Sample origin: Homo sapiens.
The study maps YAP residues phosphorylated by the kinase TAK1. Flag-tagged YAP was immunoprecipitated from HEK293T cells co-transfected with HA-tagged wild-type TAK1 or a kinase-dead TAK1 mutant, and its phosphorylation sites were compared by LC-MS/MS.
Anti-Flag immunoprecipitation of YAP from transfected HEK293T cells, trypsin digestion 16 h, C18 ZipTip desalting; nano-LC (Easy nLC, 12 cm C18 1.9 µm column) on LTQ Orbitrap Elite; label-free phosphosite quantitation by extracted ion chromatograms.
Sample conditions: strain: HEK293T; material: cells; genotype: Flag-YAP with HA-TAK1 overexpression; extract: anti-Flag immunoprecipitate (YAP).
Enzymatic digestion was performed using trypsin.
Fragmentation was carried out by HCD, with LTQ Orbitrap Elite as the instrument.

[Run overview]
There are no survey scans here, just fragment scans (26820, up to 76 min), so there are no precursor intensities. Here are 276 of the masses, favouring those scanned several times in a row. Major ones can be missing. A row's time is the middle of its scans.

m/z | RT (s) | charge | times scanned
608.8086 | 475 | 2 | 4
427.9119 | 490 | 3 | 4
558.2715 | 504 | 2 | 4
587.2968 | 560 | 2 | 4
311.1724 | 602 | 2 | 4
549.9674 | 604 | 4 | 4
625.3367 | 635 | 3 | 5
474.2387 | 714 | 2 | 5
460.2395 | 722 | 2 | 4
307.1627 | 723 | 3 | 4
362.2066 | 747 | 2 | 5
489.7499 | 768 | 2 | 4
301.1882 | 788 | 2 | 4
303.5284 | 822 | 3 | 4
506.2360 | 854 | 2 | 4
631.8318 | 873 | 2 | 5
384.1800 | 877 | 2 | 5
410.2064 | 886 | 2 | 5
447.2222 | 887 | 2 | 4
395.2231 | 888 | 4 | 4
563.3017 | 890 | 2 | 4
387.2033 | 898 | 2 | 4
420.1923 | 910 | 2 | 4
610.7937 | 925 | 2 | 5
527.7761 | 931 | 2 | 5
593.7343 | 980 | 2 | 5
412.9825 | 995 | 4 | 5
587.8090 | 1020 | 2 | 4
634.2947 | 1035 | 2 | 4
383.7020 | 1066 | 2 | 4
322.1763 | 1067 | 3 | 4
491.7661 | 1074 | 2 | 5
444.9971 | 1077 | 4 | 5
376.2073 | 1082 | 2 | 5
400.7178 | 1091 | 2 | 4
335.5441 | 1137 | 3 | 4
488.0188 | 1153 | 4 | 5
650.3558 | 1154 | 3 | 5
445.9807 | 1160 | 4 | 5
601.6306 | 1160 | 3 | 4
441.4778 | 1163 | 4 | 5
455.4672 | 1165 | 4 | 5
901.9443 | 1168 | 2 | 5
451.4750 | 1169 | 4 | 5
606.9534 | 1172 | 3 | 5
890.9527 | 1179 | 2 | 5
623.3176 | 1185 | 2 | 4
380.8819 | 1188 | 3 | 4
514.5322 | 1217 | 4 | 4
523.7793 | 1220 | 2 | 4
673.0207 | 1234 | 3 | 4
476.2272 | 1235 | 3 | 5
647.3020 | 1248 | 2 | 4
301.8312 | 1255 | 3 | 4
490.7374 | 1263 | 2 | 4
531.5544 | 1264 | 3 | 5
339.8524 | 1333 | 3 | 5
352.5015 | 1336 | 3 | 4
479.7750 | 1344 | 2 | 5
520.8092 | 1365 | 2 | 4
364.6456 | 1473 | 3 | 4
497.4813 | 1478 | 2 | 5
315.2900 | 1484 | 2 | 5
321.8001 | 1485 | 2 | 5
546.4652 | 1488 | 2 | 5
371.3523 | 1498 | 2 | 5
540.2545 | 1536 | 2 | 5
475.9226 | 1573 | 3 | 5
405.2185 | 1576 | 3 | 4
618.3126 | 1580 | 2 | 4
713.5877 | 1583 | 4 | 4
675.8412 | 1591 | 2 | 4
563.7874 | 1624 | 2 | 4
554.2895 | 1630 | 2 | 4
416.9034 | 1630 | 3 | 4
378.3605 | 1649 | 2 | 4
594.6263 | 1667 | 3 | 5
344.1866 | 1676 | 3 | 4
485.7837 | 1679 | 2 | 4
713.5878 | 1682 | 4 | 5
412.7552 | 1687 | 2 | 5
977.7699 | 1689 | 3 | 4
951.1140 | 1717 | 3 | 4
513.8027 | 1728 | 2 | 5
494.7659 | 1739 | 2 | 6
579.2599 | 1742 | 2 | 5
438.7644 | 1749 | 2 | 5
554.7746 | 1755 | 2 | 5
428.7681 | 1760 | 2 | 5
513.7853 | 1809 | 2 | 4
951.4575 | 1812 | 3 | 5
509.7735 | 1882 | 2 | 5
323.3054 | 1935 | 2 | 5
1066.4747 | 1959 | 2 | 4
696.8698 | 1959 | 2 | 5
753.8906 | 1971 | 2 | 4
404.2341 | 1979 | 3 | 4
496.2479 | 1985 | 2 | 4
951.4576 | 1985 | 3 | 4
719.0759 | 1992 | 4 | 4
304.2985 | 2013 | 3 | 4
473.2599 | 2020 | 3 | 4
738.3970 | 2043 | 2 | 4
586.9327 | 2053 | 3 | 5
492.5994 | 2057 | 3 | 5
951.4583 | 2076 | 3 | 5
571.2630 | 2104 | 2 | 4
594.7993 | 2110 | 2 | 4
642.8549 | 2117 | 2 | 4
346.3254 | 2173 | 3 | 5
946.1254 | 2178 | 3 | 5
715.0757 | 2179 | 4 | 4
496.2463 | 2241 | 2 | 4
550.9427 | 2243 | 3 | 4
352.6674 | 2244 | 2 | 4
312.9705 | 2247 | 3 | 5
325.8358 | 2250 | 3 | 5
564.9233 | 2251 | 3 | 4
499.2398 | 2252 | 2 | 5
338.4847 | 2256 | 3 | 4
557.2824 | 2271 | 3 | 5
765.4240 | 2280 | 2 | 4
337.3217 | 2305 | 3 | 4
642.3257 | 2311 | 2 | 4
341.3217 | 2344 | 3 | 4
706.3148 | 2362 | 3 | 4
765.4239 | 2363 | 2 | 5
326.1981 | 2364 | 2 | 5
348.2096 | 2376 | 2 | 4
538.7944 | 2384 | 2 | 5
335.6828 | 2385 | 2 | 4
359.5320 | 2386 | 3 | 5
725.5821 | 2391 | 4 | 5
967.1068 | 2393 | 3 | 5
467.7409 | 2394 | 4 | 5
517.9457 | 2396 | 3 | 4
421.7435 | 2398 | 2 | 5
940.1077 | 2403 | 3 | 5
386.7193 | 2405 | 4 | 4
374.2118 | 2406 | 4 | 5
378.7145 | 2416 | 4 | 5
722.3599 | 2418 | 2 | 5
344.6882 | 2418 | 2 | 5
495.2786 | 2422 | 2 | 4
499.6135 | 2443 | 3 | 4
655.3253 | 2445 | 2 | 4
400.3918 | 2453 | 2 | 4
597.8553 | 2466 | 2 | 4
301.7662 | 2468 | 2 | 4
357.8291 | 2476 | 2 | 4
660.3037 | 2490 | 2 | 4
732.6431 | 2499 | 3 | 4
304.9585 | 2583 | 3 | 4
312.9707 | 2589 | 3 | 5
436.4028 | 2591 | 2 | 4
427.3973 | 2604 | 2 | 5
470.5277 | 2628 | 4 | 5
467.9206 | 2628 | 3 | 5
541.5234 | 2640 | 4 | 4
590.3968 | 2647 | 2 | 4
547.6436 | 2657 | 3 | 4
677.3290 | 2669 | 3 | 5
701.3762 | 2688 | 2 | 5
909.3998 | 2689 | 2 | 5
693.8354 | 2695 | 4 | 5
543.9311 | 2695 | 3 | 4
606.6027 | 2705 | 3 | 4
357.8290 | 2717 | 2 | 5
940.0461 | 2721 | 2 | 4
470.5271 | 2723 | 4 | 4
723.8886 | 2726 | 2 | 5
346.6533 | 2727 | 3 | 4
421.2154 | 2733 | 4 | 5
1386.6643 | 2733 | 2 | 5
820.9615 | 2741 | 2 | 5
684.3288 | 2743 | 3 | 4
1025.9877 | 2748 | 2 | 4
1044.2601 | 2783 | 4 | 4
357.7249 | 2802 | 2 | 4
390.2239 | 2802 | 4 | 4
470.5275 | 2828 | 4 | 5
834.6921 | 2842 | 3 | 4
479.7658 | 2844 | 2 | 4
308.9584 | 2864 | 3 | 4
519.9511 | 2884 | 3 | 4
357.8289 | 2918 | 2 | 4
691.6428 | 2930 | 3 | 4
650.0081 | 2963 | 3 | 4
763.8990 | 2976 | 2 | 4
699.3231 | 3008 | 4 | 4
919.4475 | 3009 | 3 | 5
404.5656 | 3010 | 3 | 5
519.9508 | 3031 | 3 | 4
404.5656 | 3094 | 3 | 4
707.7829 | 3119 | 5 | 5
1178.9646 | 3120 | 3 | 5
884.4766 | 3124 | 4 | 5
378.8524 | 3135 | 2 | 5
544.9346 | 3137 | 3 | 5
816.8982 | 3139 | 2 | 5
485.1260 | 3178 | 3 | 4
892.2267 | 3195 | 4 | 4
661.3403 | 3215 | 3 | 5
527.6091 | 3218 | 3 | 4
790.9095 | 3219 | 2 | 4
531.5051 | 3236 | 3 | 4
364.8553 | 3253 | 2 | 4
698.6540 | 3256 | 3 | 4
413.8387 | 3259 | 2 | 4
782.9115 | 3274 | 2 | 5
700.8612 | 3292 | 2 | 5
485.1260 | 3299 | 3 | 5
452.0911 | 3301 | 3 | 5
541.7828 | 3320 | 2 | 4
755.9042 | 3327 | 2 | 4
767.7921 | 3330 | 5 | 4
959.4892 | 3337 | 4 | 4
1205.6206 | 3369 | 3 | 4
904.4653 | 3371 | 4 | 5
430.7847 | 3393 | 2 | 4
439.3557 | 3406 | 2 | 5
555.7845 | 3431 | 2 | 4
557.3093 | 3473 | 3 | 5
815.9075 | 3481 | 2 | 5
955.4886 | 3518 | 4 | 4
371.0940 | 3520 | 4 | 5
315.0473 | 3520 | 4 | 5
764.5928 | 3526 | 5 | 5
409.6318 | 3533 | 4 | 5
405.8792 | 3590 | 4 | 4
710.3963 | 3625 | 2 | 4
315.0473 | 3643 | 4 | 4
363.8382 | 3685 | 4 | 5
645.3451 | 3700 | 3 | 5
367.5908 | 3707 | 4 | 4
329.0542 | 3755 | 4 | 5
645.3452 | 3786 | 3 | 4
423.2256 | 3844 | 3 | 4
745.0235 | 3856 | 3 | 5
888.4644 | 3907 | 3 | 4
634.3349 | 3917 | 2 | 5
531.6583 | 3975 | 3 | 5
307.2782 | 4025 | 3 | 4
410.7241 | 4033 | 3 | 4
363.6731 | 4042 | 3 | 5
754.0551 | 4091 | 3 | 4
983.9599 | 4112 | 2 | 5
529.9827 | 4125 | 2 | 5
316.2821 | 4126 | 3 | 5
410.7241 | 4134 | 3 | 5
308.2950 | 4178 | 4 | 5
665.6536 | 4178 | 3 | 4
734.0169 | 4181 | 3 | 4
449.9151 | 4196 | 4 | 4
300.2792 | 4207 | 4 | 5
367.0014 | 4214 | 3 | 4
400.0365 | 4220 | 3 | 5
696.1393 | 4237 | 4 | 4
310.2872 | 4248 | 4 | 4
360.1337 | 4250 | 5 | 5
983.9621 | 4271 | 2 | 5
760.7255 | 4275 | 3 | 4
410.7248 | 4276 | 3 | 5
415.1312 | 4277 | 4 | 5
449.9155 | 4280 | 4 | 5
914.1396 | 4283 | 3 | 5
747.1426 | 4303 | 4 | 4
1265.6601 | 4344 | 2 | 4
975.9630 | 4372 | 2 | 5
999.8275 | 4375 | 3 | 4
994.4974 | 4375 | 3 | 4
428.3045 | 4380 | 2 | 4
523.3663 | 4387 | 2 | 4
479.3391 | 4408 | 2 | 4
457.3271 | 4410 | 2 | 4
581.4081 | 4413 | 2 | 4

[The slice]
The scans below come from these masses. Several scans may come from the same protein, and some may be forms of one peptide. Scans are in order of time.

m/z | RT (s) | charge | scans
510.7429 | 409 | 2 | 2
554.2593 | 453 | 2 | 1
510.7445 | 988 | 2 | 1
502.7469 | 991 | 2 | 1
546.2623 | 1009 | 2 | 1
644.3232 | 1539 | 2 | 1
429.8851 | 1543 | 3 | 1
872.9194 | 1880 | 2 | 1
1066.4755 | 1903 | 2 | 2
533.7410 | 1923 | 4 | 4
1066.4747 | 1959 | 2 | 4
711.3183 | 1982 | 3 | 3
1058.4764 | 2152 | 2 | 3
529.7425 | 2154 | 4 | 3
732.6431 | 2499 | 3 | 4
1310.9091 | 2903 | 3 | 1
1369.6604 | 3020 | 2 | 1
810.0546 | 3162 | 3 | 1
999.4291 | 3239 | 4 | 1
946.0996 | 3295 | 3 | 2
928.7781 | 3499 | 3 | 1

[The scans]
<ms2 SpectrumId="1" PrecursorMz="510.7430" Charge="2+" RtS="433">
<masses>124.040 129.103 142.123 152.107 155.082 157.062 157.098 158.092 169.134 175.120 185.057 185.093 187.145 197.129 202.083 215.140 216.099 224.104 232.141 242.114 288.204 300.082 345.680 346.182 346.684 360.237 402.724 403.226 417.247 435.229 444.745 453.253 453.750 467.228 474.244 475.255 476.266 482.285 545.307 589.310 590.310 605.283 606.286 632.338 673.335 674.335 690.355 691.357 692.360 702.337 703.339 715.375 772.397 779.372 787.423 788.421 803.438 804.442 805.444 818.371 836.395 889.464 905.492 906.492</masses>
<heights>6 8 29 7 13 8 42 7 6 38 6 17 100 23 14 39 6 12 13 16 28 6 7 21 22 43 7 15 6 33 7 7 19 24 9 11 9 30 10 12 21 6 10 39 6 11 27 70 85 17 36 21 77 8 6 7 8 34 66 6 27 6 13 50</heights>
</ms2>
Ranking:
  SPGM(ox)SQELR	0.99
Assignments:
772.40  y7-CH4SO
157.10  a2
632.34  y5
175.12  y1
435.23  y8-CH4SO²⁺
288.20  y2
836.40  y7
467.23  y8²⁺
715.38  y6-CH4SO
185.09  b2
242.11  b3
224.10  b3-H2O
545.31  y4
779.37  y6
158.09  y1-NH3
417.25  y3

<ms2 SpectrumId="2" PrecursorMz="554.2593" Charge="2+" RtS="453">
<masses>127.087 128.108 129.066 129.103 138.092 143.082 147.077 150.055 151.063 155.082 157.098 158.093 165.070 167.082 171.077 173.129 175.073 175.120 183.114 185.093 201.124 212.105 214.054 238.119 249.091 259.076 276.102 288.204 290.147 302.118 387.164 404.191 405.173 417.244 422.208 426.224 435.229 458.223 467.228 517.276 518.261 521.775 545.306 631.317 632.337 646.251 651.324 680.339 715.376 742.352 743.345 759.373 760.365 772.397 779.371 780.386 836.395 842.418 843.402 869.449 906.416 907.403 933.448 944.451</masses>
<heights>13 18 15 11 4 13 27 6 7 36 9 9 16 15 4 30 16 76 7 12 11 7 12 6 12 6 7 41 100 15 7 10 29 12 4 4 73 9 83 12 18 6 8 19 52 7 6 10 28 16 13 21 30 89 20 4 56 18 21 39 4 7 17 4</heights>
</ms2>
Relative to scan 1, the neutral mass is about 87.03 Da heavier. Shared peaks include scan 1's y1, y2, y3, y4, y5, y6, y7 and y8²⁺.
Ranking:
  SSPGM(ox)SQELR	0.99
Assignments:
772.40  y7-CH4SO
467.23  y8²⁺
175.12  y1
435.23  y8-CH4SO²⁺
836.40  y7
632.34  y5
288.20  y2
869.45  y8-CH4SO
715.38  y6-CH4SO
147.08  a2
779.37  y6
933.45  y8
175.07  b2
302.12  internal-PGM(ox)
417.24  y3
458.22  y8-H2O²⁺
158.09  y1-NH3
545.31  y4
646.25  internal-PGM(ox)SQE

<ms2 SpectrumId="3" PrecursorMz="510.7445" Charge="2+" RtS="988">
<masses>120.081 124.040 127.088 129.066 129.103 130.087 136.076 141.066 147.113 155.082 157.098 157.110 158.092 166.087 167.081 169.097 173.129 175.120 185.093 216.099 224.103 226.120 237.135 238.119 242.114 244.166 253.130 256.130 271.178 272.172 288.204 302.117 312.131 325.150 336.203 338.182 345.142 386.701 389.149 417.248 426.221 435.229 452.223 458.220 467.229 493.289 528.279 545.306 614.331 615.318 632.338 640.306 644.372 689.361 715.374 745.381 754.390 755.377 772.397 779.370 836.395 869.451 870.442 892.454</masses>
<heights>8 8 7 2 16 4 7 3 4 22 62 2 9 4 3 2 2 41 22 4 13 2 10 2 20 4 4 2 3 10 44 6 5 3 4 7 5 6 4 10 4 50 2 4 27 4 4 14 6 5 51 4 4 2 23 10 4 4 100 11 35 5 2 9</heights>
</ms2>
Same precursor as scan 1, but 9 min later. Shared peaks include that scan's y1, y2, y3, y4, y5, y6, y7 and y8²⁺.
Ranking:
  SPGM(ox)SQELR	0.99
Assignments:
772.40  y7-CH4SO
157.10  a2
632.34  y5
435.23  y8-CH4SO²⁺
288.20  y2
175.12  y1
836.40  y7
467.23  y8²⁺
715.37  y6-CH4SO
185.09  b2
155.08  internal-PG
242.11  b3
545.31  y4
224.10  b3-H2O
779.37  y6
417.25  y3
158.09  y1-NH3
127.09  internal-PG-CO
614.33  y5-H2O
302.12  internal-PGM(ox)
869.45  y8-CH4SO
615.32  y5-NH3
345.14  internal-SQE
528.28  y4-NH3
389.15  b4
216.10  internal-SQ
458.22  y8-H2O²⁺
325.15  b4-CH4SO
271.18  y2-NH3
167.08  b2-H2O
157.11  y1-H2O

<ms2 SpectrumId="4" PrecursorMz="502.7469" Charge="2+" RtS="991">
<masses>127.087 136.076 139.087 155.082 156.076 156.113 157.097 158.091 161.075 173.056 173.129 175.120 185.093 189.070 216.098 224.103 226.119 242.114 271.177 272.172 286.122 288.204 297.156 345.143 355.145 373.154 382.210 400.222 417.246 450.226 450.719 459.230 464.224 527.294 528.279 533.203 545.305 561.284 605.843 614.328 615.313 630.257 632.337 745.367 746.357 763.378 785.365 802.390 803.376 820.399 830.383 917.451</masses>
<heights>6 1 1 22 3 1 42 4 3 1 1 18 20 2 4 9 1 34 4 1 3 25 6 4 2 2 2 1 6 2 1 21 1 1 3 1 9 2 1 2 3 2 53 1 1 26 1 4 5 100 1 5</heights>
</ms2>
Against scan 1, this peptide measures about 15.99 Da lighter. The peaks in common include that scan's b2, b3, y1, y2, y3, y4 and y5. Moved by the same mass, divided by the ion's charge: scan 1's y6 to 763.38, y7 to 820.40, y8²⁺ to 459.23.
Ranking:
  SPGMSQELR	0.99
Assignments:
820.40  y7
632.34  y5
157.10  a2
242.11  b3
763.38  y6
288.20  y2
155.08  internal-PG
459.23  y8²⁺
185.09  b2
175.12  y1
224.10  b3-H2O
545.31  y4
417.25  y3
127.09  internal-PG-CO
803.38  y7-NH3
917.45  y8
216.10  internal-SQ
802.39  y7-H2O
158.09  y1-NH3
271.18  y2-NH3
345.14  internal-SQE
286.12  internal-PGM
161.08  internal-GM-CO
615.31  y5-NH3
528.28  y4-NH3
373.15  b4
189.07  internal-GM
614.33  y5-H2O
355.15  b4-H2O
450.23  y8-H2O²⁺
630.26  internal-PGMSQE
400.22  y3-NH3
745.37  y6-H2O
746.36  y6-NH3
527.29  y4-H2O
450.72  y8-NH3²⁺

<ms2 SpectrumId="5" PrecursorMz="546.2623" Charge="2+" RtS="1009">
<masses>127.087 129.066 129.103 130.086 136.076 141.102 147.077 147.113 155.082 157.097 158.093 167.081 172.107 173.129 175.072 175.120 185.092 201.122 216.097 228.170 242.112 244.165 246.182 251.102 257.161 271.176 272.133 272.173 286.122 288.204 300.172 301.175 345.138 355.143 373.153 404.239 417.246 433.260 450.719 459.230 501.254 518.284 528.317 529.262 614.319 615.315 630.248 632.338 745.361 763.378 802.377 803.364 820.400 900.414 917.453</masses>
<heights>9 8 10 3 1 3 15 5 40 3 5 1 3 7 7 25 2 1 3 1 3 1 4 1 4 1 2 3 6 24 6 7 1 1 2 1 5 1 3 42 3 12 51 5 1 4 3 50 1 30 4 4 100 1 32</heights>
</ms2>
Against scan 2, the neutral mass is about 15.99 Da lighter. The peaks in common include that scan's b2, y1, y2, y3 and y5. Moved by the same mass, divided by the ion's charge: that scan's y6 to 763.38, y7 to 820.40, y8 to 917.45, y8²⁺ to 459.23.
Ranking:
  SSPGMSQELR	0.99
Assignments:
820.40  y7
632.34  y5
459.23  y8²⁺
155.08  internal-PG
917.45  y8
763.38  y6
175.12  y1
288.20  y2
147.08  a2
127.09  internal-PG-CO
175.07  b2
286.12  internal-PGM
158.09  y1-NH3
417.25  y3
615.32  y5-NH3
157.10  internal-SP-CO
450.72  y8-NH3²⁺
242.11  internal-SPG
216.10  internal-SQ
185.09  internal-SP
373.15  internal-SPGM
167.08  internal-SP-H2O
271.18  y2-NH3
745.36  y6-H2O

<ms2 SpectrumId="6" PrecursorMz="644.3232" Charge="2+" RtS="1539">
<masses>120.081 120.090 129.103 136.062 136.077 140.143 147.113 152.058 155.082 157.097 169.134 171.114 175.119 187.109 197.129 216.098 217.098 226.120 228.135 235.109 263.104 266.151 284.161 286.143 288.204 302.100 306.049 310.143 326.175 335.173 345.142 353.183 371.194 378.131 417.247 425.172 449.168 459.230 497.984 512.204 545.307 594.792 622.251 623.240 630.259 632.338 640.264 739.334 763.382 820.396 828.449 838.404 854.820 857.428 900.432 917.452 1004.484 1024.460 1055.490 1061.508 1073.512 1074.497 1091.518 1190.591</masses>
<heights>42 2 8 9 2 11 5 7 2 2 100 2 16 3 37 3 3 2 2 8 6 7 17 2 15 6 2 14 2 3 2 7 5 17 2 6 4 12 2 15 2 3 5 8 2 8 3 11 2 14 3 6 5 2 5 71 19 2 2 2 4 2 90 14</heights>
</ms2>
Compared with scan 5, the neutral mass is about 196.12 Da heavier. Shared peaks include that scan's y1, y2, y3, y5, y6, y7, y8 and y8²⁺. Shifted by that mass: that scan's b2 to 371.19 (b4 here).
Ranking:
  PVSSPGMSQELR	0.99
Assignments:
169.13  a2
1091.52  y10
917.45  y8
197.13  b2
1004.48  y9
284.16  b3
175.12  y1
288.20  y2
1190.59  y11
820.40  y7
459.23  y8²⁺
632.34  y5
353.18  b4-H2O
266.15  b3-H2O
371.19  b4
900.43  y8-NH3
1073.51  y10-H2O
187.11  internal-VS
216.10  internal-SQ
763.38  y6
1074.50  y10-NH3
155.08  internal-PG
417.25  y3
345.14  internal-SQE
545.31  y4
630.26  internal-PGMSQE

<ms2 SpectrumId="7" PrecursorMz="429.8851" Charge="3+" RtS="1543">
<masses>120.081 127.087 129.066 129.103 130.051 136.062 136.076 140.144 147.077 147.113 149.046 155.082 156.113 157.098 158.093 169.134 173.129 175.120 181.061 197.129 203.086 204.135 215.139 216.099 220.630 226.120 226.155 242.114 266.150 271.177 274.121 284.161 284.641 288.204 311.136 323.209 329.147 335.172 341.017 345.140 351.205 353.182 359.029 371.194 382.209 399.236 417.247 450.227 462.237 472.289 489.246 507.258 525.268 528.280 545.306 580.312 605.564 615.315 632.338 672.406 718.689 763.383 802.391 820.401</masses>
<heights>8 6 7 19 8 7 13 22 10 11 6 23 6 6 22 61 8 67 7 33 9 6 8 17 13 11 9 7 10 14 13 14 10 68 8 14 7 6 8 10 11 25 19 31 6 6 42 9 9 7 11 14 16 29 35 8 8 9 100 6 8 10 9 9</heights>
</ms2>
The same neutral mass as scan 6, in a different charge state and at about the same time. Shared peaks include scan 6's b4, y1, y2, y3, y4, y5, y6 and y7.
Ranking:
  PVSSPGMSQELR	0.99
Assignments:
632.34  y5
288.20  y2
175.12  y1
169.13  a2
417.25  y3
545.31  y4
197.13  b2
371.19  b4
528.28  y4-NH3
353.18  b4-H2O
155.08  internal-PG
158.09  y1-NH3
216.10  internal-SQ
525.27  b6
284.16  b3
507.26  b6-H2O
271.18  y2-NH3
266.15  b3-H2O
345.14  internal-SQE
763.38  y6
820.40  y7
802.39  y7-H2O
615.32  y5-NH3
242.11  internal-SPG
329.15  internal-SSPG
127.09  internal-PG-CO
399.24  y3-H2O

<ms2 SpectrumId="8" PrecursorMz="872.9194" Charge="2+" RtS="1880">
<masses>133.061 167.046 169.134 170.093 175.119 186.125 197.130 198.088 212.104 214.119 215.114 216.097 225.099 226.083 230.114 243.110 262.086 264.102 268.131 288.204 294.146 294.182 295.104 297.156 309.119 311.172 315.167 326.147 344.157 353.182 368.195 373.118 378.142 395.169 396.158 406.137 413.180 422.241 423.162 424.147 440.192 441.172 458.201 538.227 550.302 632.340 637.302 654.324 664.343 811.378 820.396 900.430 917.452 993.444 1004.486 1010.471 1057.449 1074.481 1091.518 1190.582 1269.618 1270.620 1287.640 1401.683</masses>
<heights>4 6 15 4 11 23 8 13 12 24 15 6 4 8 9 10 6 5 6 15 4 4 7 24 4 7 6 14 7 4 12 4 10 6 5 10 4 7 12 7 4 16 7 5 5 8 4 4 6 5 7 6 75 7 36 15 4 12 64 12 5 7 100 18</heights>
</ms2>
Against scan 7, this peptide measures about 457.19 Da heavier. Shared peaks include that scan's y1, y2, y5 and y7. Moved by the same mass: that scan's b2 to 654.32 (b7 here).
Ranking:
  GGTQNPVSSPGMSQELR	0.99
Assignments:
1287.64  y12
917.45  y8
1091.52  y10
1004.49  y9
1401.68  y13
441.17  b5-NH3
169.13  internal-PV-CO
288.20  y2
215.11  internal-QN-CO
326.15  b4-H2O
198.09  b3-H2O
1190.58  y11
212.10  internal-NP
175.12  y1
243.11  internal-QN
230.11  internal-TQ
197.13  internal-PV
632.34  y5
311.17  internal-NPV
820.40  y7
458.20  b5
344.16  b4
1270.62  y12-NH3
216.10  b3
900.43  y8-NH3
538.23  b6-NH3
1269.62  y12-H2O
440.19  b5-H2O
654.32  b7
637.30  b7-NH3

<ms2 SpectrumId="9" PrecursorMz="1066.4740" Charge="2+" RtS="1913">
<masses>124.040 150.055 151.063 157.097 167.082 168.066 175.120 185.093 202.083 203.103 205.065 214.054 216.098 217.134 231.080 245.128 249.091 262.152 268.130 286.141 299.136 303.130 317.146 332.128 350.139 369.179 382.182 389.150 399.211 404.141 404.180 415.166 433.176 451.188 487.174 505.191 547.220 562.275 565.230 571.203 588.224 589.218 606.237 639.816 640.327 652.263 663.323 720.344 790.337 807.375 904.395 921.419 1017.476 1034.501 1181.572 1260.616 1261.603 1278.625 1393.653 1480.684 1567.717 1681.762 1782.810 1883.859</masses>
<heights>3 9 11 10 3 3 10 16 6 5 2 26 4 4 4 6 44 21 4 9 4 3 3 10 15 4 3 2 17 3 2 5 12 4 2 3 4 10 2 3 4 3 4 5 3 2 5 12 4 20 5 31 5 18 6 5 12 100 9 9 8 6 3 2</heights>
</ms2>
Ranking:
  TM(ox)TTNSSDPFLNSGTYHSR	0.99
Assignments:
1278.63  y11
249.09  b2
921.42  y8
262.15  y2
807.38  y7
1034.50  y9
399.21  y3
185.09  b2-CH4SO
350.14  b3
1261.60  y11-NH3
720.34  y6
433.18  b4-H2O
175.12  y1
562.28  y4
332.13  b3-H2O
1393.65  y12
286.14  b3-CH4SO
1480.68  y13
1567.72  y14
245.13  internal-PF
1181.57  y10
1681.76  y15
202.08  internal-NS
904.40  y8-NH3
1260.62  y11-H2O
639.82  y11²⁺
1017.48  y9-NH3
203.10  internal-TT
663.32  y5
217.13  internal-PF-CO
231.08  b2-H2O
216.10  internal-TN
299.14  internal-TTN-H2O
451.19  b4
547.22  b5-H2O
382.18  y3-NH3
317.15  internal-TTN
1782.81  y16
303.13  internal-TNS
404.14  internal-NSSD
652.26  b6
1883.86  y17
404.18  internal-TTNS
565.23  b5

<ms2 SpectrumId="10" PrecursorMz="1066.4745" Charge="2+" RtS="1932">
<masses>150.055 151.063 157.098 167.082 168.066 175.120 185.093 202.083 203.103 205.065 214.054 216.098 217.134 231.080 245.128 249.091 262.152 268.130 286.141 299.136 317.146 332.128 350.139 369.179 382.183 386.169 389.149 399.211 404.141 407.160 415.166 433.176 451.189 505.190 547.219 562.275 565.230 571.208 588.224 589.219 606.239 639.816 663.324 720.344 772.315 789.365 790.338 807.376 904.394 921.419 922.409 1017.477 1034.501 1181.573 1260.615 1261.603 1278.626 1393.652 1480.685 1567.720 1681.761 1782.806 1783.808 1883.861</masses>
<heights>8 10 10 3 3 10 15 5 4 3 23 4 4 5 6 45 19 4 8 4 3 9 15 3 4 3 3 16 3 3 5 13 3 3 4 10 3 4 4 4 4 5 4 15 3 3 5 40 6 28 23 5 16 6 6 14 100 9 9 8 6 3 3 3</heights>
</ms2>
Same precursor as scan 9 and at about the same time. Shared peaks include scan 9's y11, y11²⁺, y12, y13, y14, y15, y16 and y17.
Ranking:
  TM(ox)TTNSSDPFLNSGTYHSR	0.99
Assignments:
1278.63  y11
249.09  b2
807.38  y7
921.42  y8
262.15  y2
399.21  y3
1034.50  y9
350.14  b3
720.34  y6
185.09  b2-CH4SO
1261.60  y11-NH3
433.18  b4-H2O
562.28  y4
175.12  y1
1480.69  y13
1393.65  y12
332.13  b3-H2O
1567.72  y14
286.14  b3-CH4SO
904.39  y8-NH3
1681.76  y15
245.13  y2-NH3
1181.57  y10
1260.62  y11-H2O
202.08  internal-NS
639.82  y11²⁺
1017.48  y9-NH3
231.08  b2-H2O
547.22  b5-H2O
216.10  internal-TN
663.32  y5
299.14  internal-TTN-H2O
203.10  internal-TT
382.18  y3-NH3
1783.81  y16 M+1
451.19  b4
404.14  internal-NSSD
565.23  b5
1883.86  y17
789.37  y7-H2O
317.15  internal-TTN
1782.81  y16

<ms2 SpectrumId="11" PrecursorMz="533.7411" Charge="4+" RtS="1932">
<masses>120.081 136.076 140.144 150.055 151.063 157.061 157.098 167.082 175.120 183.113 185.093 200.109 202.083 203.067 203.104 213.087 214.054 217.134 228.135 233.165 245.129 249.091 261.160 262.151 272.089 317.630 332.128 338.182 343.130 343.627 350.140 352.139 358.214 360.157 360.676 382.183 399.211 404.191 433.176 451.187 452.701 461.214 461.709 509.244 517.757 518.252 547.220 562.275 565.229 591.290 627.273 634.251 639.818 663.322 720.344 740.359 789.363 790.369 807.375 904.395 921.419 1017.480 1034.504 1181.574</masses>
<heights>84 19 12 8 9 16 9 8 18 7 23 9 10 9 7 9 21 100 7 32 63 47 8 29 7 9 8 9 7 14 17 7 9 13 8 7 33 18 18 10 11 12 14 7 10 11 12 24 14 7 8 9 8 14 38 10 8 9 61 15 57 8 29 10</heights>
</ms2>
Same neutral mass as scan 10, at another charge and at about the same time. The peaks in common include scan 10's y4, y5, y6, y7, y8, y9, y10 and y11²⁺.
Ranking:
  TM(ox)TTNSSDPFLNSGTYHSR	0.99
Assignments:
217.13  internal-PF-CO
120.08  immonium F
245.13  internal-PF
807.38  y7
921.42  y8
249.09  b2
720.34  y6
399.21  y3
233.17  internal-FL-CO
1034.50  y9
262.15  y2
562.28  y4
185.09  b2-CH4SO
136.08  immonium Y
433.18  b4-H2O
404.19  y7²⁺
175.12  y1
350.14  b3
904.40  y8-NH3
565.23  b5
663.32  y5
360.16  internal-DPF
547.22  b5-H2O
461.21  y8²⁺
452.70  y8-NH3²⁺
517.76  y9²⁺
202.08  internal-NS
1181.57  y10
451.19  b4
213.09  internal-DP
634.25  b6-H2O
200.11  y3²⁺
358.21  internal-PFL
203.07  internal-SD
360.68  y6²⁺
639.82  y11²⁺
1017.48  y9-NH3
261.16  internal-FL
332.13  b3-H2O
789.36  y7-H2O
228.14  internal-LN
382.18  y3-NH3
509.24  y9-NH3²⁺
591.29  y10²⁺
203.10  internal-TT

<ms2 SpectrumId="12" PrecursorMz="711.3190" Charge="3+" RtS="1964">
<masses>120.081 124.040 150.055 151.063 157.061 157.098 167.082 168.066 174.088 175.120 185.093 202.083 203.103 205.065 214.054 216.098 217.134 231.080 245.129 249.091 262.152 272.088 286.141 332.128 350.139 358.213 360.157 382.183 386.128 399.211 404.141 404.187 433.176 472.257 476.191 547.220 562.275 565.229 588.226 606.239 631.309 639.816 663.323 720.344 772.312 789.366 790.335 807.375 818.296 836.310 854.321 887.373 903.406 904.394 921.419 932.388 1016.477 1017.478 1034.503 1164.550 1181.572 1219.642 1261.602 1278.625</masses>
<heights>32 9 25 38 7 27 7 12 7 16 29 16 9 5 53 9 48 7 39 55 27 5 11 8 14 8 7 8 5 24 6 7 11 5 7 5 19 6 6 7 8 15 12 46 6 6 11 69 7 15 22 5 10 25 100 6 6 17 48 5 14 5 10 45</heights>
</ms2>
The same neutral mass as scan 11, at another charge. The peaks in common include scan 11's y5, y6, y7, y7²⁺, y8, y9, y10 and y11²⁺.
Ranking:
  TM(ox)TTNSSDPFLNSGTYHSR	0.99
Assignments:
921.42  y8
807.38  y7
249.09  b2
1034.50  y9
217.13  internal-PF-CO
720.34  y6
1278.63  y11
245.13  internal-PF
120.08  immonium F
185.09  b2-CH4SO
262.15  y2
904.39  y8-NH3
399.21  y3
854.32  b8
562.28  y4
1017.48  y9-NH3
175.12  y1
202.08  internal-NS
639.82  y11²⁺
836.31  b8-H2O
1181.57  y10
350.14  b3
663.32  y5
433.18  b4-H2O
286.14  b3-CH4SO
1261.60  y11-NH3
903.41  y8-H2O
203.10  internal-TT
216.10  internal-TN
382.18  y3-NH3
332.13  b3-H2O
358.21  internal-PFL
631.31  y11-NH3²⁺
360.16  internal-DPF
174.09  internal-NS-CO
231.08  b2-H2O
404.19  y7²⁺
404.14  internal-NSSD
789.37  y7-H2O
565.23  b5
472.26  internal-PFLN
887.37  b9-CH4SO
547.22  b5-H2O
1164.55  y10-NH3

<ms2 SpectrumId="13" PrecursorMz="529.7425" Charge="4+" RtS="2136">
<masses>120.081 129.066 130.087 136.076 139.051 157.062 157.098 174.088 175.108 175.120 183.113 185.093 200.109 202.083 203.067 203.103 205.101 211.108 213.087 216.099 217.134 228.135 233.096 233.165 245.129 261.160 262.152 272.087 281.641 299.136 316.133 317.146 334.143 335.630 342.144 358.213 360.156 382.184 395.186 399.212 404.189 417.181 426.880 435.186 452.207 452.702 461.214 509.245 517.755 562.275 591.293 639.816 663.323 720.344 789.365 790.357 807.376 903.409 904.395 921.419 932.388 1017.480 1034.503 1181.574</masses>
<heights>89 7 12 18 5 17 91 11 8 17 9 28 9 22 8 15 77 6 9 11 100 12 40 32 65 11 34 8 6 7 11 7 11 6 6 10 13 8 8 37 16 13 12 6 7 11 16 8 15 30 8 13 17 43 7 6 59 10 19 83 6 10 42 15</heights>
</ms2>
Relative to scan 9, the neutral mass is about 15.99 Da lighter. Recurring here: that scan's y4, y5, y6, y7, y8, y9, y10 and y11²⁺. Shifted by that mass: scan 9's b2 to 233.10, b3 to 334.14.
Ranking:
  TMTTNSSDPFLNSGTYHSR	0.99
Assignments:
217.13  internal-PF-CO
120.08  immonium F
921.42  y8
205.10  a2
245.13  internal-PF
807.38  y7
720.34  y6
1034.50  y9
233.10  b2
399.21  y3
262.15  y2
233.17  internal-FL-CO
562.28  y4
185.09  internal-DP-CO
202.08  internal-NS
904.40  y8-NH3
136.08  immonium Y
175.12  y1
663.32  y5
461.21  y8²⁺
404.19  y7²⁺
1181.57  y10
203.10  internal-TT
517.76  y9²⁺
417.18  b4-H2O
360.16  internal-DPF
639.82  y11²⁺
426.88  y11³⁺
228.14  internal-LN
216.10  internal-TN
174.09  internal-NS-CO
316.13  b3-H2O
334.14  b3
452.70  y8-NH3²⁺
261.16  internal-FL
358.21  internal-PFL
1017.48  y9-NH3
903.41  y8-H2O
213.09  internal-DP
200.11  y3²⁺
591.29  y10²⁺
175.11  internal-TT-CO
382.18  y3-NH3
203.07  internal-SD
509.25  y9-NH3²⁺
395.19  y7-H2O²⁺
452.21  y8-H2O²⁺
299.14  internal-TTN-H2O
317.15  internal-TTN
789.37  y7-H2O
790.36  y7-NH3
281.64  y4²⁺

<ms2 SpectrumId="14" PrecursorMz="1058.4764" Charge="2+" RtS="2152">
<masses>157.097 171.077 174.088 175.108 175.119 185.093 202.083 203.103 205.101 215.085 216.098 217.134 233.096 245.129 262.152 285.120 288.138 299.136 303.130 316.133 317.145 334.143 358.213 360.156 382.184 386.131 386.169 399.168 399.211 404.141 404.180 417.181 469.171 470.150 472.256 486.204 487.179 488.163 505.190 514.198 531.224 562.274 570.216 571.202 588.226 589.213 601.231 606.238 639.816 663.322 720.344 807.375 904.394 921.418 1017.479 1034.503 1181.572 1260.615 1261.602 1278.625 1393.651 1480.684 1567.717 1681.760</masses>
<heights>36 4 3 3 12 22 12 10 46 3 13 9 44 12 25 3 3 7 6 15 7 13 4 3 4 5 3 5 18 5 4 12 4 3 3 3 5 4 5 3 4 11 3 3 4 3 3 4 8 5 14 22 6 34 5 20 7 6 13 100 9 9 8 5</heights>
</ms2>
The same neutral mass as scan 13, at another charge and at about the same time. Recurring here: scan 13's y4, y5, y6, y7, y8, y9, y10 and y11²⁺.
Ranking:
  TMTTNSSDPFLNSGTYHSR	0.99
Assignments:
1278.63  y11
205.10  a2
233.10  b2
921.42  y8
262.15  y2
807.38  y7
185.09  internal-TT-H2O
1034.50  y9
399.21  y3
316.13  b3-H2O
720.34  y6
334.14  b3
1261.60  y11-NH3
216.10  internal-TN
202.08  internal-NS
417.18  b4-H2O
245.13  internal-PF
175.12  y1
562.27  y4
203.10  internal-TT
217.13  internal-PF-CO
1480.68  y13
1393.65  y12
1567.72  y14
639.82  y11²⁺
317.15  internal-TTN
299.14  internal-TTN-H2O
1181.57  y10
303.13  internal-TNS
904.39  y8-NH3
1260.62  y11-H2O
404.14  internal-NSSD
1681.76  y15
663.32  y5
1017.48  y9-NH3
382.18  y3-NH3
531.22  b5-H2O
358.21  internal-PFL
404.18  internal-TTNS
360.16  internal-DPF
175.11  internal-TT-CO
285.12  internal-TNS-H2O
472.26  internal-PFLN
215.09  b2-H2O
174.09  internal-NS-CO

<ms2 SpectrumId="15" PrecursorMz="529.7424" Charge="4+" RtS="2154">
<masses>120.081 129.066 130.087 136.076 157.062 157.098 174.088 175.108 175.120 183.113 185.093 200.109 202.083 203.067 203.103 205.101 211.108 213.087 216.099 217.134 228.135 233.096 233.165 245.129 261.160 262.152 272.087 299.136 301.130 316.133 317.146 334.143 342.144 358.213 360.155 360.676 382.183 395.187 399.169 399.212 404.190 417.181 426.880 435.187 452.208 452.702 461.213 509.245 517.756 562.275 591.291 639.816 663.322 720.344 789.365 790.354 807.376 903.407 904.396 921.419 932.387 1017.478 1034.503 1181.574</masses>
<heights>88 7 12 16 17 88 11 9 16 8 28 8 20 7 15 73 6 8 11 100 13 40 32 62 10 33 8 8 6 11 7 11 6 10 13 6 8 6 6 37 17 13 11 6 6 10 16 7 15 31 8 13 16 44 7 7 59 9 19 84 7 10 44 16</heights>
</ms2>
The same precursor as scan 13 and at about the same time. The peaks in common include that scan's y8, y8²⁺, y9, y9²⁺, y10, y10²⁺, y11²⁺ and y11³⁺.
Ranking:
  TMTTNSSDPFLNSGTYHSR	0.99
Assignments:
217.13  internal-PF-CO
120.08  immonium F
921.42  y8
205.10  a2
245.13  internal-PF
807.38  y7
720.34  y6
1034.50  y9
233.10  b2
399.21  y3
262.15  y2
233.17  internal-FL-CO
562.28  y4
185.09  internal-DP-CO
202.08  internal-NS
904.40  y8-NH3
404.19  y7²⁺
175.12  y1
663.32  y5
1181.57  y10
136.08  immonium Y
461.21  y8²⁺
203.10  internal-TT
517.76  y9²⁺
360.16  internal-DPF
417.18  b4-H2O
639.82  y11²⁺
228.14  internal-LN
426.88  y11³⁺
334.14  b3
174.09  internal-NS-CO
216.10  internal-TN
316.13  b3-H2O
358.21  internal-PFL
1017.48  y9-NH3
452.70  y8-NH3²⁺
261.16  internal-FL
903.41  y8-H2O
175.11  internal-TT-CO
591.29  y10²⁺
200.11  y3²⁺
213.09  internal-DP
382.18  y3-NH3
299.14  internal-TTN-H2O
509.25  y9-NH3²⁺
317.15  internal-TTN
203.07  internal-SD
789.37  y7-H2O
790.35  y7-NH3
395.19  y7-H2O²⁺
301.13  internal-YH
435.19  b4
452.21  y8-H2O²⁺
360.68  y6²⁺

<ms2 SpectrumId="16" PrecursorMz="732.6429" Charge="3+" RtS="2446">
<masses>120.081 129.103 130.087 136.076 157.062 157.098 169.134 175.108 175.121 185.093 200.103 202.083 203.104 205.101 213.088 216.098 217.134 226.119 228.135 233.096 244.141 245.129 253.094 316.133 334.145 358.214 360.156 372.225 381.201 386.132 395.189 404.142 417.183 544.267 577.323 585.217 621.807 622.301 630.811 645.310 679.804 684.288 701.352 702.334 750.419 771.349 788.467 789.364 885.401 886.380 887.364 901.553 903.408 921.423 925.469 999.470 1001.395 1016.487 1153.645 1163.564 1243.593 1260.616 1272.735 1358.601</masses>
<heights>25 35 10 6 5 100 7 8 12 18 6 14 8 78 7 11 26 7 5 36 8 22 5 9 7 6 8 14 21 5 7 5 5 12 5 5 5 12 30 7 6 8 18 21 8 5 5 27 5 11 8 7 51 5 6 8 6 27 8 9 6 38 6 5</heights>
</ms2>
Against scan 13, this peptide measures about 79.97 Da heavier. The peaks in common include scan 13's b2, b3 and y1. Moved by the same mass, divided by the ion's charge: that scan's y8 to 1001.40, y11²⁺ to 679.80.
Ranking:
  TMTTNSSDPFLNSGTYHS(ph)R	0.75
Assignments:
205.10  a2
903.41  y8-H3PO4
1260.62  y11-H3PO4
233.10  b2
630.81  y11-H3PO4²⁺
789.36  y7-H3PO4
1016.49  y9-H3PO4
217.13  internal-PF-CO
120.08  immonium F
245.13  internal-PF
702.33  y6-H3PO4
381.20  y3-H3PO4
185.09  internal-DP-CO
202.08  internal-NS
175.12  y1
544.27  y4-H3PO4
216.10  internal-TN
1163.56  y10-H3PO4
316.13  b3-H2O
203.10  internal-TT
244.14  y2-H3PO4
175.11  internal-TT-CO
360.16  internal-DPF
887.36  y7
213.09  internal-DP
395.19  y7-H3PO4²⁺
334.15  b3
645.31  y5-H3PO4
136.08  immonium Y
358.21  internal-PFL
679.80  y11²⁺
1001.40  y8
1358.60  y11
417.18  b4-H2O
228.14  internal-LN
404.14  internal-NSSD

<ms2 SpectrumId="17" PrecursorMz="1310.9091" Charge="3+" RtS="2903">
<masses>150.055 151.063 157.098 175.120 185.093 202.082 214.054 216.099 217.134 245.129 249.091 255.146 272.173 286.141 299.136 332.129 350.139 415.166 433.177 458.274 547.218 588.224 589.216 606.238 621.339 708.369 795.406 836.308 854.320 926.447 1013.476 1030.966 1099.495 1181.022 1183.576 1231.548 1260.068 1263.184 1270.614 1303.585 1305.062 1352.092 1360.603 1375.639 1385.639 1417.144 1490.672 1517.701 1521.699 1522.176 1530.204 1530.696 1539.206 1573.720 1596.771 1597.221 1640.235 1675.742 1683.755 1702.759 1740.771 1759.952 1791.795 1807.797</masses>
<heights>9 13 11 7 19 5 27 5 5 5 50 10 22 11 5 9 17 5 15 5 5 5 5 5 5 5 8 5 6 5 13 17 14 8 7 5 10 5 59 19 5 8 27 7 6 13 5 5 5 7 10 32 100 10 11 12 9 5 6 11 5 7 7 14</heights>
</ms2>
Against scan 11, this peptide measures about 1798.77 Da heavier. Recurring here: scan 11's b2, b3 and y1. Shifted by that mass, divided by the ion's charge: scan 11's y3²⁺ to 1099.50 (y20²⁺ here), y6²⁺ to 1260.07 (y23²⁺ here), y7²⁺ to 1303.59 (y24²⁺ here), y8²⁺ to 1360.60 (y25²⁺ here), y9²⁺ to 1417.14 (y26²⁺ here).
Ranking:
  TM(ox)TTNSSDPFLNSGTYHSRDESTDSGLSMSSYSVPR	0.99
Assignments:
1539.21  y28²⁺
1270.61  y12
249.09  b2
1530.70  y28-NH3²⁺
1360.60  y25²⁺
272.17  y2
185.09  b2-CH4SO
1303.59  y24²⁺
350.14  b3
1030.97  y19²⁺
433.18  b4-H2O
1099.50  y20²⁺
1417.14  y26²⁺
1013.48  y9
1702.76  y16
286.14  b3-CH4SO
255.15  y2-NH3
1260.07  y23²⁺
1573.72  y15
1530.20  y28-H2O²⁺
332.13  b3-H2O
1640.24  y30²⁺
795.41  y7
1181.02  y21²⁺
1352.09  y25-NH3²⁺
1183.58  y11
175.12  y1
1683.76  y31²⁺
854.32  b8
1385.64  y13
1490.67  y27²⁺
217.13  internal-PF-CO
458.27  y4
926.45  y8
621.34  y5
245.13  internal-PF
836.31  b8-H2O
202.08  internal-NS
1740.77  y32²⁺
547.22  b5-H2O
1231.55  y22²⁺
216.10  internal-TN
708.37  y6

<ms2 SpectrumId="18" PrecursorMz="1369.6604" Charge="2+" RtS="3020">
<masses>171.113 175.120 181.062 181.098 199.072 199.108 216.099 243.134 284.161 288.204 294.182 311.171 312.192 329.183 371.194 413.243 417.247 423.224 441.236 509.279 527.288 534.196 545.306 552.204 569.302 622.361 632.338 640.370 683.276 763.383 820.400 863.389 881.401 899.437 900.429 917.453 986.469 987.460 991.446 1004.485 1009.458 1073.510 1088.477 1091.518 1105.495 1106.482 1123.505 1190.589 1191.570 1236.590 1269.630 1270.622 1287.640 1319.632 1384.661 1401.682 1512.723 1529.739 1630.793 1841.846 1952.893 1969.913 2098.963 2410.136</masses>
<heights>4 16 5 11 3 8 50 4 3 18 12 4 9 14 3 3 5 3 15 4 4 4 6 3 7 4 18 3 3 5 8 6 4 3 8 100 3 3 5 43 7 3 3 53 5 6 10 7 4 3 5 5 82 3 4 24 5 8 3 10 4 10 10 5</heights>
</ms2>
Against scan 8, the neutral mass is about 993.48 Da heavier. The peaks in common include that scan's y5, y7, y8, y9, y10, y11, y12 and y13.
Ranking:
  SQLPTLEQD(-h2o)GGTQNPVSSPGMSQELR	0.80
  SQLPTLEQDGGT(-h2o)QNPVSSPGMSQELR	0.05
The fragments leave the site open.
Assignments, taking the likeliest candidate:
917.45  y8
1287.64  y12
1091.52  y10
216.10  b2
1004.49  y9
1401.68  y13
288.20  y2
632.34  y5
175.12  y1
441.24  internal-PTLE
329.18  b3
294.18  internal-LPT-H2O
181.10  internal-PT-H2O
1841.85  y18
1969.91  y19
2098.96  y20
312.19  internal-LPT
199.11  internal-PT
1529.74  y14
820.40  y7
900.43  y8-NH3
1190.59  y11
545.31  y4
417.25  y3
2410.14  y23
1270.62  y12-NH3
1512.72  y14-NH3
763.38  y6
1269.63  y12-H2O
171.11  internal-PT-CO
1952.89  y19-NH3
1191.57  b12-H2O
1384.66  y13-NH3
622.36  b6-H2O
527.29  b5
243.13  internal-LE
509.28  b5-H2O
311.17  b3-H2O
899.44  y8-H2O
284.16  internal-PVS
199.07  b2-NH3
1073.51  y10-H2O
640.37  b6
986.47  y9-H2O
987.46  y9-NH3
1319.63  b13-H2O
371.19  internal-LEQ
1630.79  y15

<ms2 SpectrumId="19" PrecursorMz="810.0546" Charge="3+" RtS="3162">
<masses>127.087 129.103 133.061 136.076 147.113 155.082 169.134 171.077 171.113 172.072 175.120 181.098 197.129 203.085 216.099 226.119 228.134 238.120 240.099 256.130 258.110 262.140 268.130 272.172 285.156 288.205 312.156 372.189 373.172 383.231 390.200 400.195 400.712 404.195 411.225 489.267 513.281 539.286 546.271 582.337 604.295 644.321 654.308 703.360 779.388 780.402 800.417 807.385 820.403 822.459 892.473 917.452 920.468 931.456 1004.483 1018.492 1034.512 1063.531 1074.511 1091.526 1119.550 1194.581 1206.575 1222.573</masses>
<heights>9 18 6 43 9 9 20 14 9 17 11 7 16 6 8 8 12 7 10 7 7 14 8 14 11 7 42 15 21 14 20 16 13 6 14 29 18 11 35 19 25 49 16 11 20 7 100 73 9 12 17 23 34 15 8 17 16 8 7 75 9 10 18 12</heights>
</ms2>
Compared with scan 8, the neutral mass is about 683.32 Da heavier. The peaks in common include that scan's y1, y2, y7, y8, y9 and y10.
Ranking:
  PTLEQDGGTQNPVSSPGMSQELR	0.90
Assignments:
1091.53  y10
807.39  y15-NH3²⁺
644.32  y12²⁺
546.27  y10²⁺
917.45  y8
175.12  y1
820.40  y7
171.11  a2
1004.48  y9
216.10  internal-GGT
288.21  y2
181.10  b2-H2O

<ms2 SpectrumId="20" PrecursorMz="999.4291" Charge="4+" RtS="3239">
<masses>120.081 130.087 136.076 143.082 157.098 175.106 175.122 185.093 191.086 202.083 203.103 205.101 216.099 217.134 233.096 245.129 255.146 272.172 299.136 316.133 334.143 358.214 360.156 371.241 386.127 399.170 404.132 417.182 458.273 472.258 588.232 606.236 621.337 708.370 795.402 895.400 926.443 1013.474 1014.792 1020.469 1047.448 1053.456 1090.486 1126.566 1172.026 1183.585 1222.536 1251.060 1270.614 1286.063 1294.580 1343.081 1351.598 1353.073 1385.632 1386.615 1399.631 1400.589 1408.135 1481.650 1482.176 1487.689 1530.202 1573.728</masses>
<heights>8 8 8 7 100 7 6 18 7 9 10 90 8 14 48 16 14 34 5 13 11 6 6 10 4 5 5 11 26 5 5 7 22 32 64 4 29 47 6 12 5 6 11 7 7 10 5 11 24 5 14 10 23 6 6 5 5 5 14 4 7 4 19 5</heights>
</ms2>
Relative to scan 17, the neutral mass is about 63.98 Da heavier. Shared peaks include scan 17's y6, y7, y8, y9, y11, y12, y13 and y15.
Ranking:
  TMTTNSSDPFLNSGTYHS(ph)RDESTDSGLSMSSYSVPR	0.65
  TMTTNSSDPFLNSGTYHSRDES(ph)TDSGLSMSSYSVPR	0.20
  TMTTNSSDPFLNSGTYHSRDEST(ph)DSGLSMSSYSVPR	0.05
The fragments leave the site open.
Assignments, taking the likeliest candidate:
205.10  a2
795.40  y7
233.10  b2
1013.47  y9
272.17  y2
708.37  y6
926.44  y8
458.27  y4
1270.61  y12
1351.60  y25-H3PO4²⁺
621.34  y5
1530.20  y28-H3PO4²⁺
185.09  internal-TT-H2O
245.13  internal-PF
1408.14  y26-H3PO4²⁺
255.15  y2-NH3
217.13  internal-PF-CO
1294.58  y24-H3PO4²⁺
316.13  b3-H2O
334.14  b3
1090.49  y20-H3PO4²⁺
1251.06  y23-H3PO4²⁺
417.18  b4-H2O
371.24  y3
1183.59  y11
203.10  internal-TT
202.08  internal-NS
216.10  internal-TN
136.08  immonium Y
120.08  immonium F
1172.03  y21-H3PO4²⁺
175.11  internal-TT-CO
1126.57  y10
175.12  y1
358.21  internal-PFL
360.16  internal-DPF
1385.63  y13
1573.73  y15
1222.54  y22-H3PO4²⁺
472.26  internal-PFLN
1400.59  y25²⁺

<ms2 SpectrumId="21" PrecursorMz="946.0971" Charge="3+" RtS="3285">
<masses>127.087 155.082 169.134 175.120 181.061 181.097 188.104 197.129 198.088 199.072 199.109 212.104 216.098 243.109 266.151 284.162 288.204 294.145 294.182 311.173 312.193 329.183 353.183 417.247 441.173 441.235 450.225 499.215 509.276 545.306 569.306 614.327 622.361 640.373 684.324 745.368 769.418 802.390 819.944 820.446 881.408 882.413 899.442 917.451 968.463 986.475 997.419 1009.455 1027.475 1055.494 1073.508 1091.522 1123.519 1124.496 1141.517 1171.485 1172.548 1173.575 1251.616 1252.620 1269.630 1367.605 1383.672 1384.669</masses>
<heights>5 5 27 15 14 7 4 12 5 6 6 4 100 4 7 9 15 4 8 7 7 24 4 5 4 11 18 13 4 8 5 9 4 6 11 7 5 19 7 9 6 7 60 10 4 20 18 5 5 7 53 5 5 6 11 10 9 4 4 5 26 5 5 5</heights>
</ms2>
Relative to scan 7, this peptide measures about 1548.64 Da heavier. Shared peaks include that scan's y1, y2, y3 and y4.
Ranking:
  SQLPTLEQDGGTQNPVSSPGMS(ph)QELR	0.90
Assignments:
216.10  b2
899.44  y8-H3PO4
1073.51  y10-H3PO4
169.13  internal-PV-CO
1269.63  y12-H3PO4
329.18  b3
986.48  y9-H3PO4
802.39  y7-H3PO4
997.42  y8
450.23  y8-H3PO4²⁺
175.12  y1
288.20  y2
499.22  y8²⁺
197.13  internal-PV
684.32  internal-PTLEQD
441.24  internal-PTLE
1171.49  y10
614.33  y5-H3PO4
284.16  internal-PVS
294.18  internal-LPT-H2O
545.31  y4
312.19  internal-LPT
745.37  y6-H3PO4
266.15  internal-PVS-H2O
181.10  internal-PT-H2O
311.17  b3-H2O
640.37  b6
199.07  b2-NH3
199.11  internal-PT
1384.67  y13-H3PO4 M+1
1383.67  y13-H3PO4
417.25  y3
1367.61  y12
127.09  internal-PG-CO
155.08  internal-PG
198.09  b2-H2O
769.42  b7
243.11  internal-QN
622.36  b6-H2O
212.10  internal-NP
509.28  b5-H2O
188.10  a2

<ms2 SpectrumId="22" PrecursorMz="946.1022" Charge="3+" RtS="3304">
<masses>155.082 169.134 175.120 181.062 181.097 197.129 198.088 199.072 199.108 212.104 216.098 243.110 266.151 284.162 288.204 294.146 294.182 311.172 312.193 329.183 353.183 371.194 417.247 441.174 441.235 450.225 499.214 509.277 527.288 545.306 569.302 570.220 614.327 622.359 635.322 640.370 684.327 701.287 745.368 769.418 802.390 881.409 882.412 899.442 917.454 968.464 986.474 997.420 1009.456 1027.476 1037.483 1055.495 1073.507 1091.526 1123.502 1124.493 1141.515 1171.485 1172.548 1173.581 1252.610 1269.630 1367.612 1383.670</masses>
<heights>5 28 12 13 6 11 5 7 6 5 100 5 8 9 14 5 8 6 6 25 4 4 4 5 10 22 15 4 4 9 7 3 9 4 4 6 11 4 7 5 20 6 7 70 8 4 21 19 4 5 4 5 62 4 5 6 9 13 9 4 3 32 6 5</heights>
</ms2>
Same precursor as scan 21 and at about the same time. Shared peaks include scan 21's y1, y2, y3, y4, y8, y8²⁺, y10 and y12.
Ranking:
  SQLPTLEQDGGTQNPVSSPGMS(ph)QELR	0.99
Assignments:
216.10  b2
899.44  y8-H3PO4
1073.51  y10-H3PO4
1269.63  y12-H3PO4
169.13  internal-PV-CO
329.18  b3
450.23  y8-H3PO4²⁺
986.47  y9-H3PO4
802.39  y7-H3PO4
997.42  y8
499.21  y8²⁺
288.20  y2
1171.49  y10
175.12  y1
684.33  internal-PTLEQD
197.13  internal-PV
441.24  internal-PTLE
545.31  y4
284.16  internal-PVS
614.33  y5-H3PO4
266.15  internal-PVS-H2O
294.18  internal-LPT-H2O
199.07  b2-NH3
745.37  y6-H3PO4
181.10  internal-PT-H2O
311.17  b3-H2O
199.11  internal-PT
312.19  internal-LPT
1367.61  y12
640.37  b6
1383.67  y13-H3PO4
243.11  internal-QN
769.42  b7
155.08  internal-PG
212.10  internal-NP
198.09  b2-H2O
622.36  b6-H2O
527.29  b5
417.25  y3
353.18  internal-LEQ-H2O
371.19  internal-LEQ
635.32  y12-H3PO4²⁺
509.28  b5-H2O

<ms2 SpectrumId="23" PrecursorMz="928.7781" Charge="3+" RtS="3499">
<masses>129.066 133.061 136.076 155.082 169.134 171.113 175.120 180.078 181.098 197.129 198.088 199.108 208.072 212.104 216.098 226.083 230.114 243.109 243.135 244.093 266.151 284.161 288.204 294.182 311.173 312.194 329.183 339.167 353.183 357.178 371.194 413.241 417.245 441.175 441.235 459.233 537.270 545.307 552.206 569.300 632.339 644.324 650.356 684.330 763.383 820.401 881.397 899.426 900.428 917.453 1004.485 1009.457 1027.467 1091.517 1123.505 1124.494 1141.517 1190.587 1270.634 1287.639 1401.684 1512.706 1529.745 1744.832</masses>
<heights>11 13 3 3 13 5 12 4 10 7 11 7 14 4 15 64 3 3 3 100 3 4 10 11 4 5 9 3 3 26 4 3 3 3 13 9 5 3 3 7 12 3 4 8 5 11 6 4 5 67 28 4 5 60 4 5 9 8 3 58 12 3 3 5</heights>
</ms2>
Relative to scan 21, the neutral mass is about 51.96 Da lighter. Recurring here: scan 21's y1, y2, y3 and y4.
Ranking:
  (fo)-SQLPTLEQDGGTQNPVSSPGMSQELR	0.75
  S(fo)QLPTLEQDGGTQNPVSSPGMSQELR	0.10
The fragments leave the site open.
Assignments, taking the likeliest candidate:
244.09  b2
917.45  y8
226.08  b2-H2O
1091.52  y10
1287.64  y12
1004.49  y9
357.18  b3
216.10  a2
441.24  internal-PTLE
169.13  internal-PV-CO
175.12  y1
1401.68  y13
632.34  y5
294.18  internal-LPT-H2O
820.40  y7
288.20  y2
181.10  internal-PT-H2O
329.18  a3
459.23  y8²⁺
1190.59  y11
199.11  internal-PT
197.13  internal-PV
171.11  internal-PT-CO
900.43  y8-NH3
537.27  b5-H2O
763.38  y6
1744.83  y17
312.19  internal-LPT
650.36  b6-H2O
311.17  internal-NPV
284.16  internal-PVS
371.19  internal-LEQ
212.10  internal-NP
339.17  b3-H2O
417.25  y3
243.11  internal-QN
545.31  y4
1529.75  y14
266.15  internal-PVS-H2O
644.32  y12²⁺
155.08  internal-PG
243.14  internal-LE
230.11  internal-TQ
353.18  internal-LEQ-H2O
1512.71  y14-NH3

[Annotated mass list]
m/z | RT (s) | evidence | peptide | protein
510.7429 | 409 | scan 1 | SPGM(ox)SQELR | YAP1
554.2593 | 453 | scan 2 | SSPGM(ox)SQELR | YAP1
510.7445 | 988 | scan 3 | SPGM(ox)SQELR | YAP1
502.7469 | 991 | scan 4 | SPGMSQELR | YAP1
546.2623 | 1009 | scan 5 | SSPGMSQELR | YAP1
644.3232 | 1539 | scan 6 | PVSSPGMSQELR | YAP1
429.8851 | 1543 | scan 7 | PVSSPGMSQELR | YAP1
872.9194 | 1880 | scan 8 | GGTQNPVSSPGMSQELR | YAP1
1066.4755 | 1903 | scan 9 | TM(ox)TTNSSDPFLNSGTYHSR | YAP1
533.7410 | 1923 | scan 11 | TM(ox)TTNSSDPFLNSGTYHSR | YAP1
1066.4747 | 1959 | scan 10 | TM(ox)TTNSSDPFLNSGTYHSR | YAP1
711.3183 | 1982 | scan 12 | TM(ox)TTNSSDPFLNSGTYHSR | YAP1
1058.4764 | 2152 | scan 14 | TMTTNSSDPFLNSGTYHSR | YAP1
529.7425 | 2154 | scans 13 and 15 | TMTTNSSDPFLNSGTYHSR | YAP1
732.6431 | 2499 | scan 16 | TMTTNSSDPFLNSGTYHS(ph)R (uncertain) | YAP1, if the peptide is right
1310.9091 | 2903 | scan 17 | TM(ox)TTNSSDPFLNSGTYHSRDESTDSGLSMSSYSVPR | YAP1
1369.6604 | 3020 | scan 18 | SQLPTLEQD(-h2o)GGTQNPVSSPGMSQELR (site uncertain) | YAP1
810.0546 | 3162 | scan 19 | PTLEQDGGTQNPVSSPGMSQELR | YAP1
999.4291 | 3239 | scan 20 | TMTTNSSDPFLNSGTYHS(ph)RDESTDSGLSMSSYSVPR (site uncertain) | YAP1
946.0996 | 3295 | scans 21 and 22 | SQLPTLEQDGGTQNPVSSPGMS(ph)QELR | YAP1
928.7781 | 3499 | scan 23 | (fo)-SQLPTLEQDGGTQNPVSSPGMSQELR (site uncertain) | YAP1

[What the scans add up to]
- Scans 1, 2, 3, 4, 5, 6, 7, 8, 9, 10, 11, 12, 13, 14, 15, 17, 18, 19, 20, 21, 22 and 23: 8 peptides of Transcriptional coactivator YAP1 (YAP1, P46937). These scans cover residues 350-411 of its 504 residues. Scan 16 may belong here too.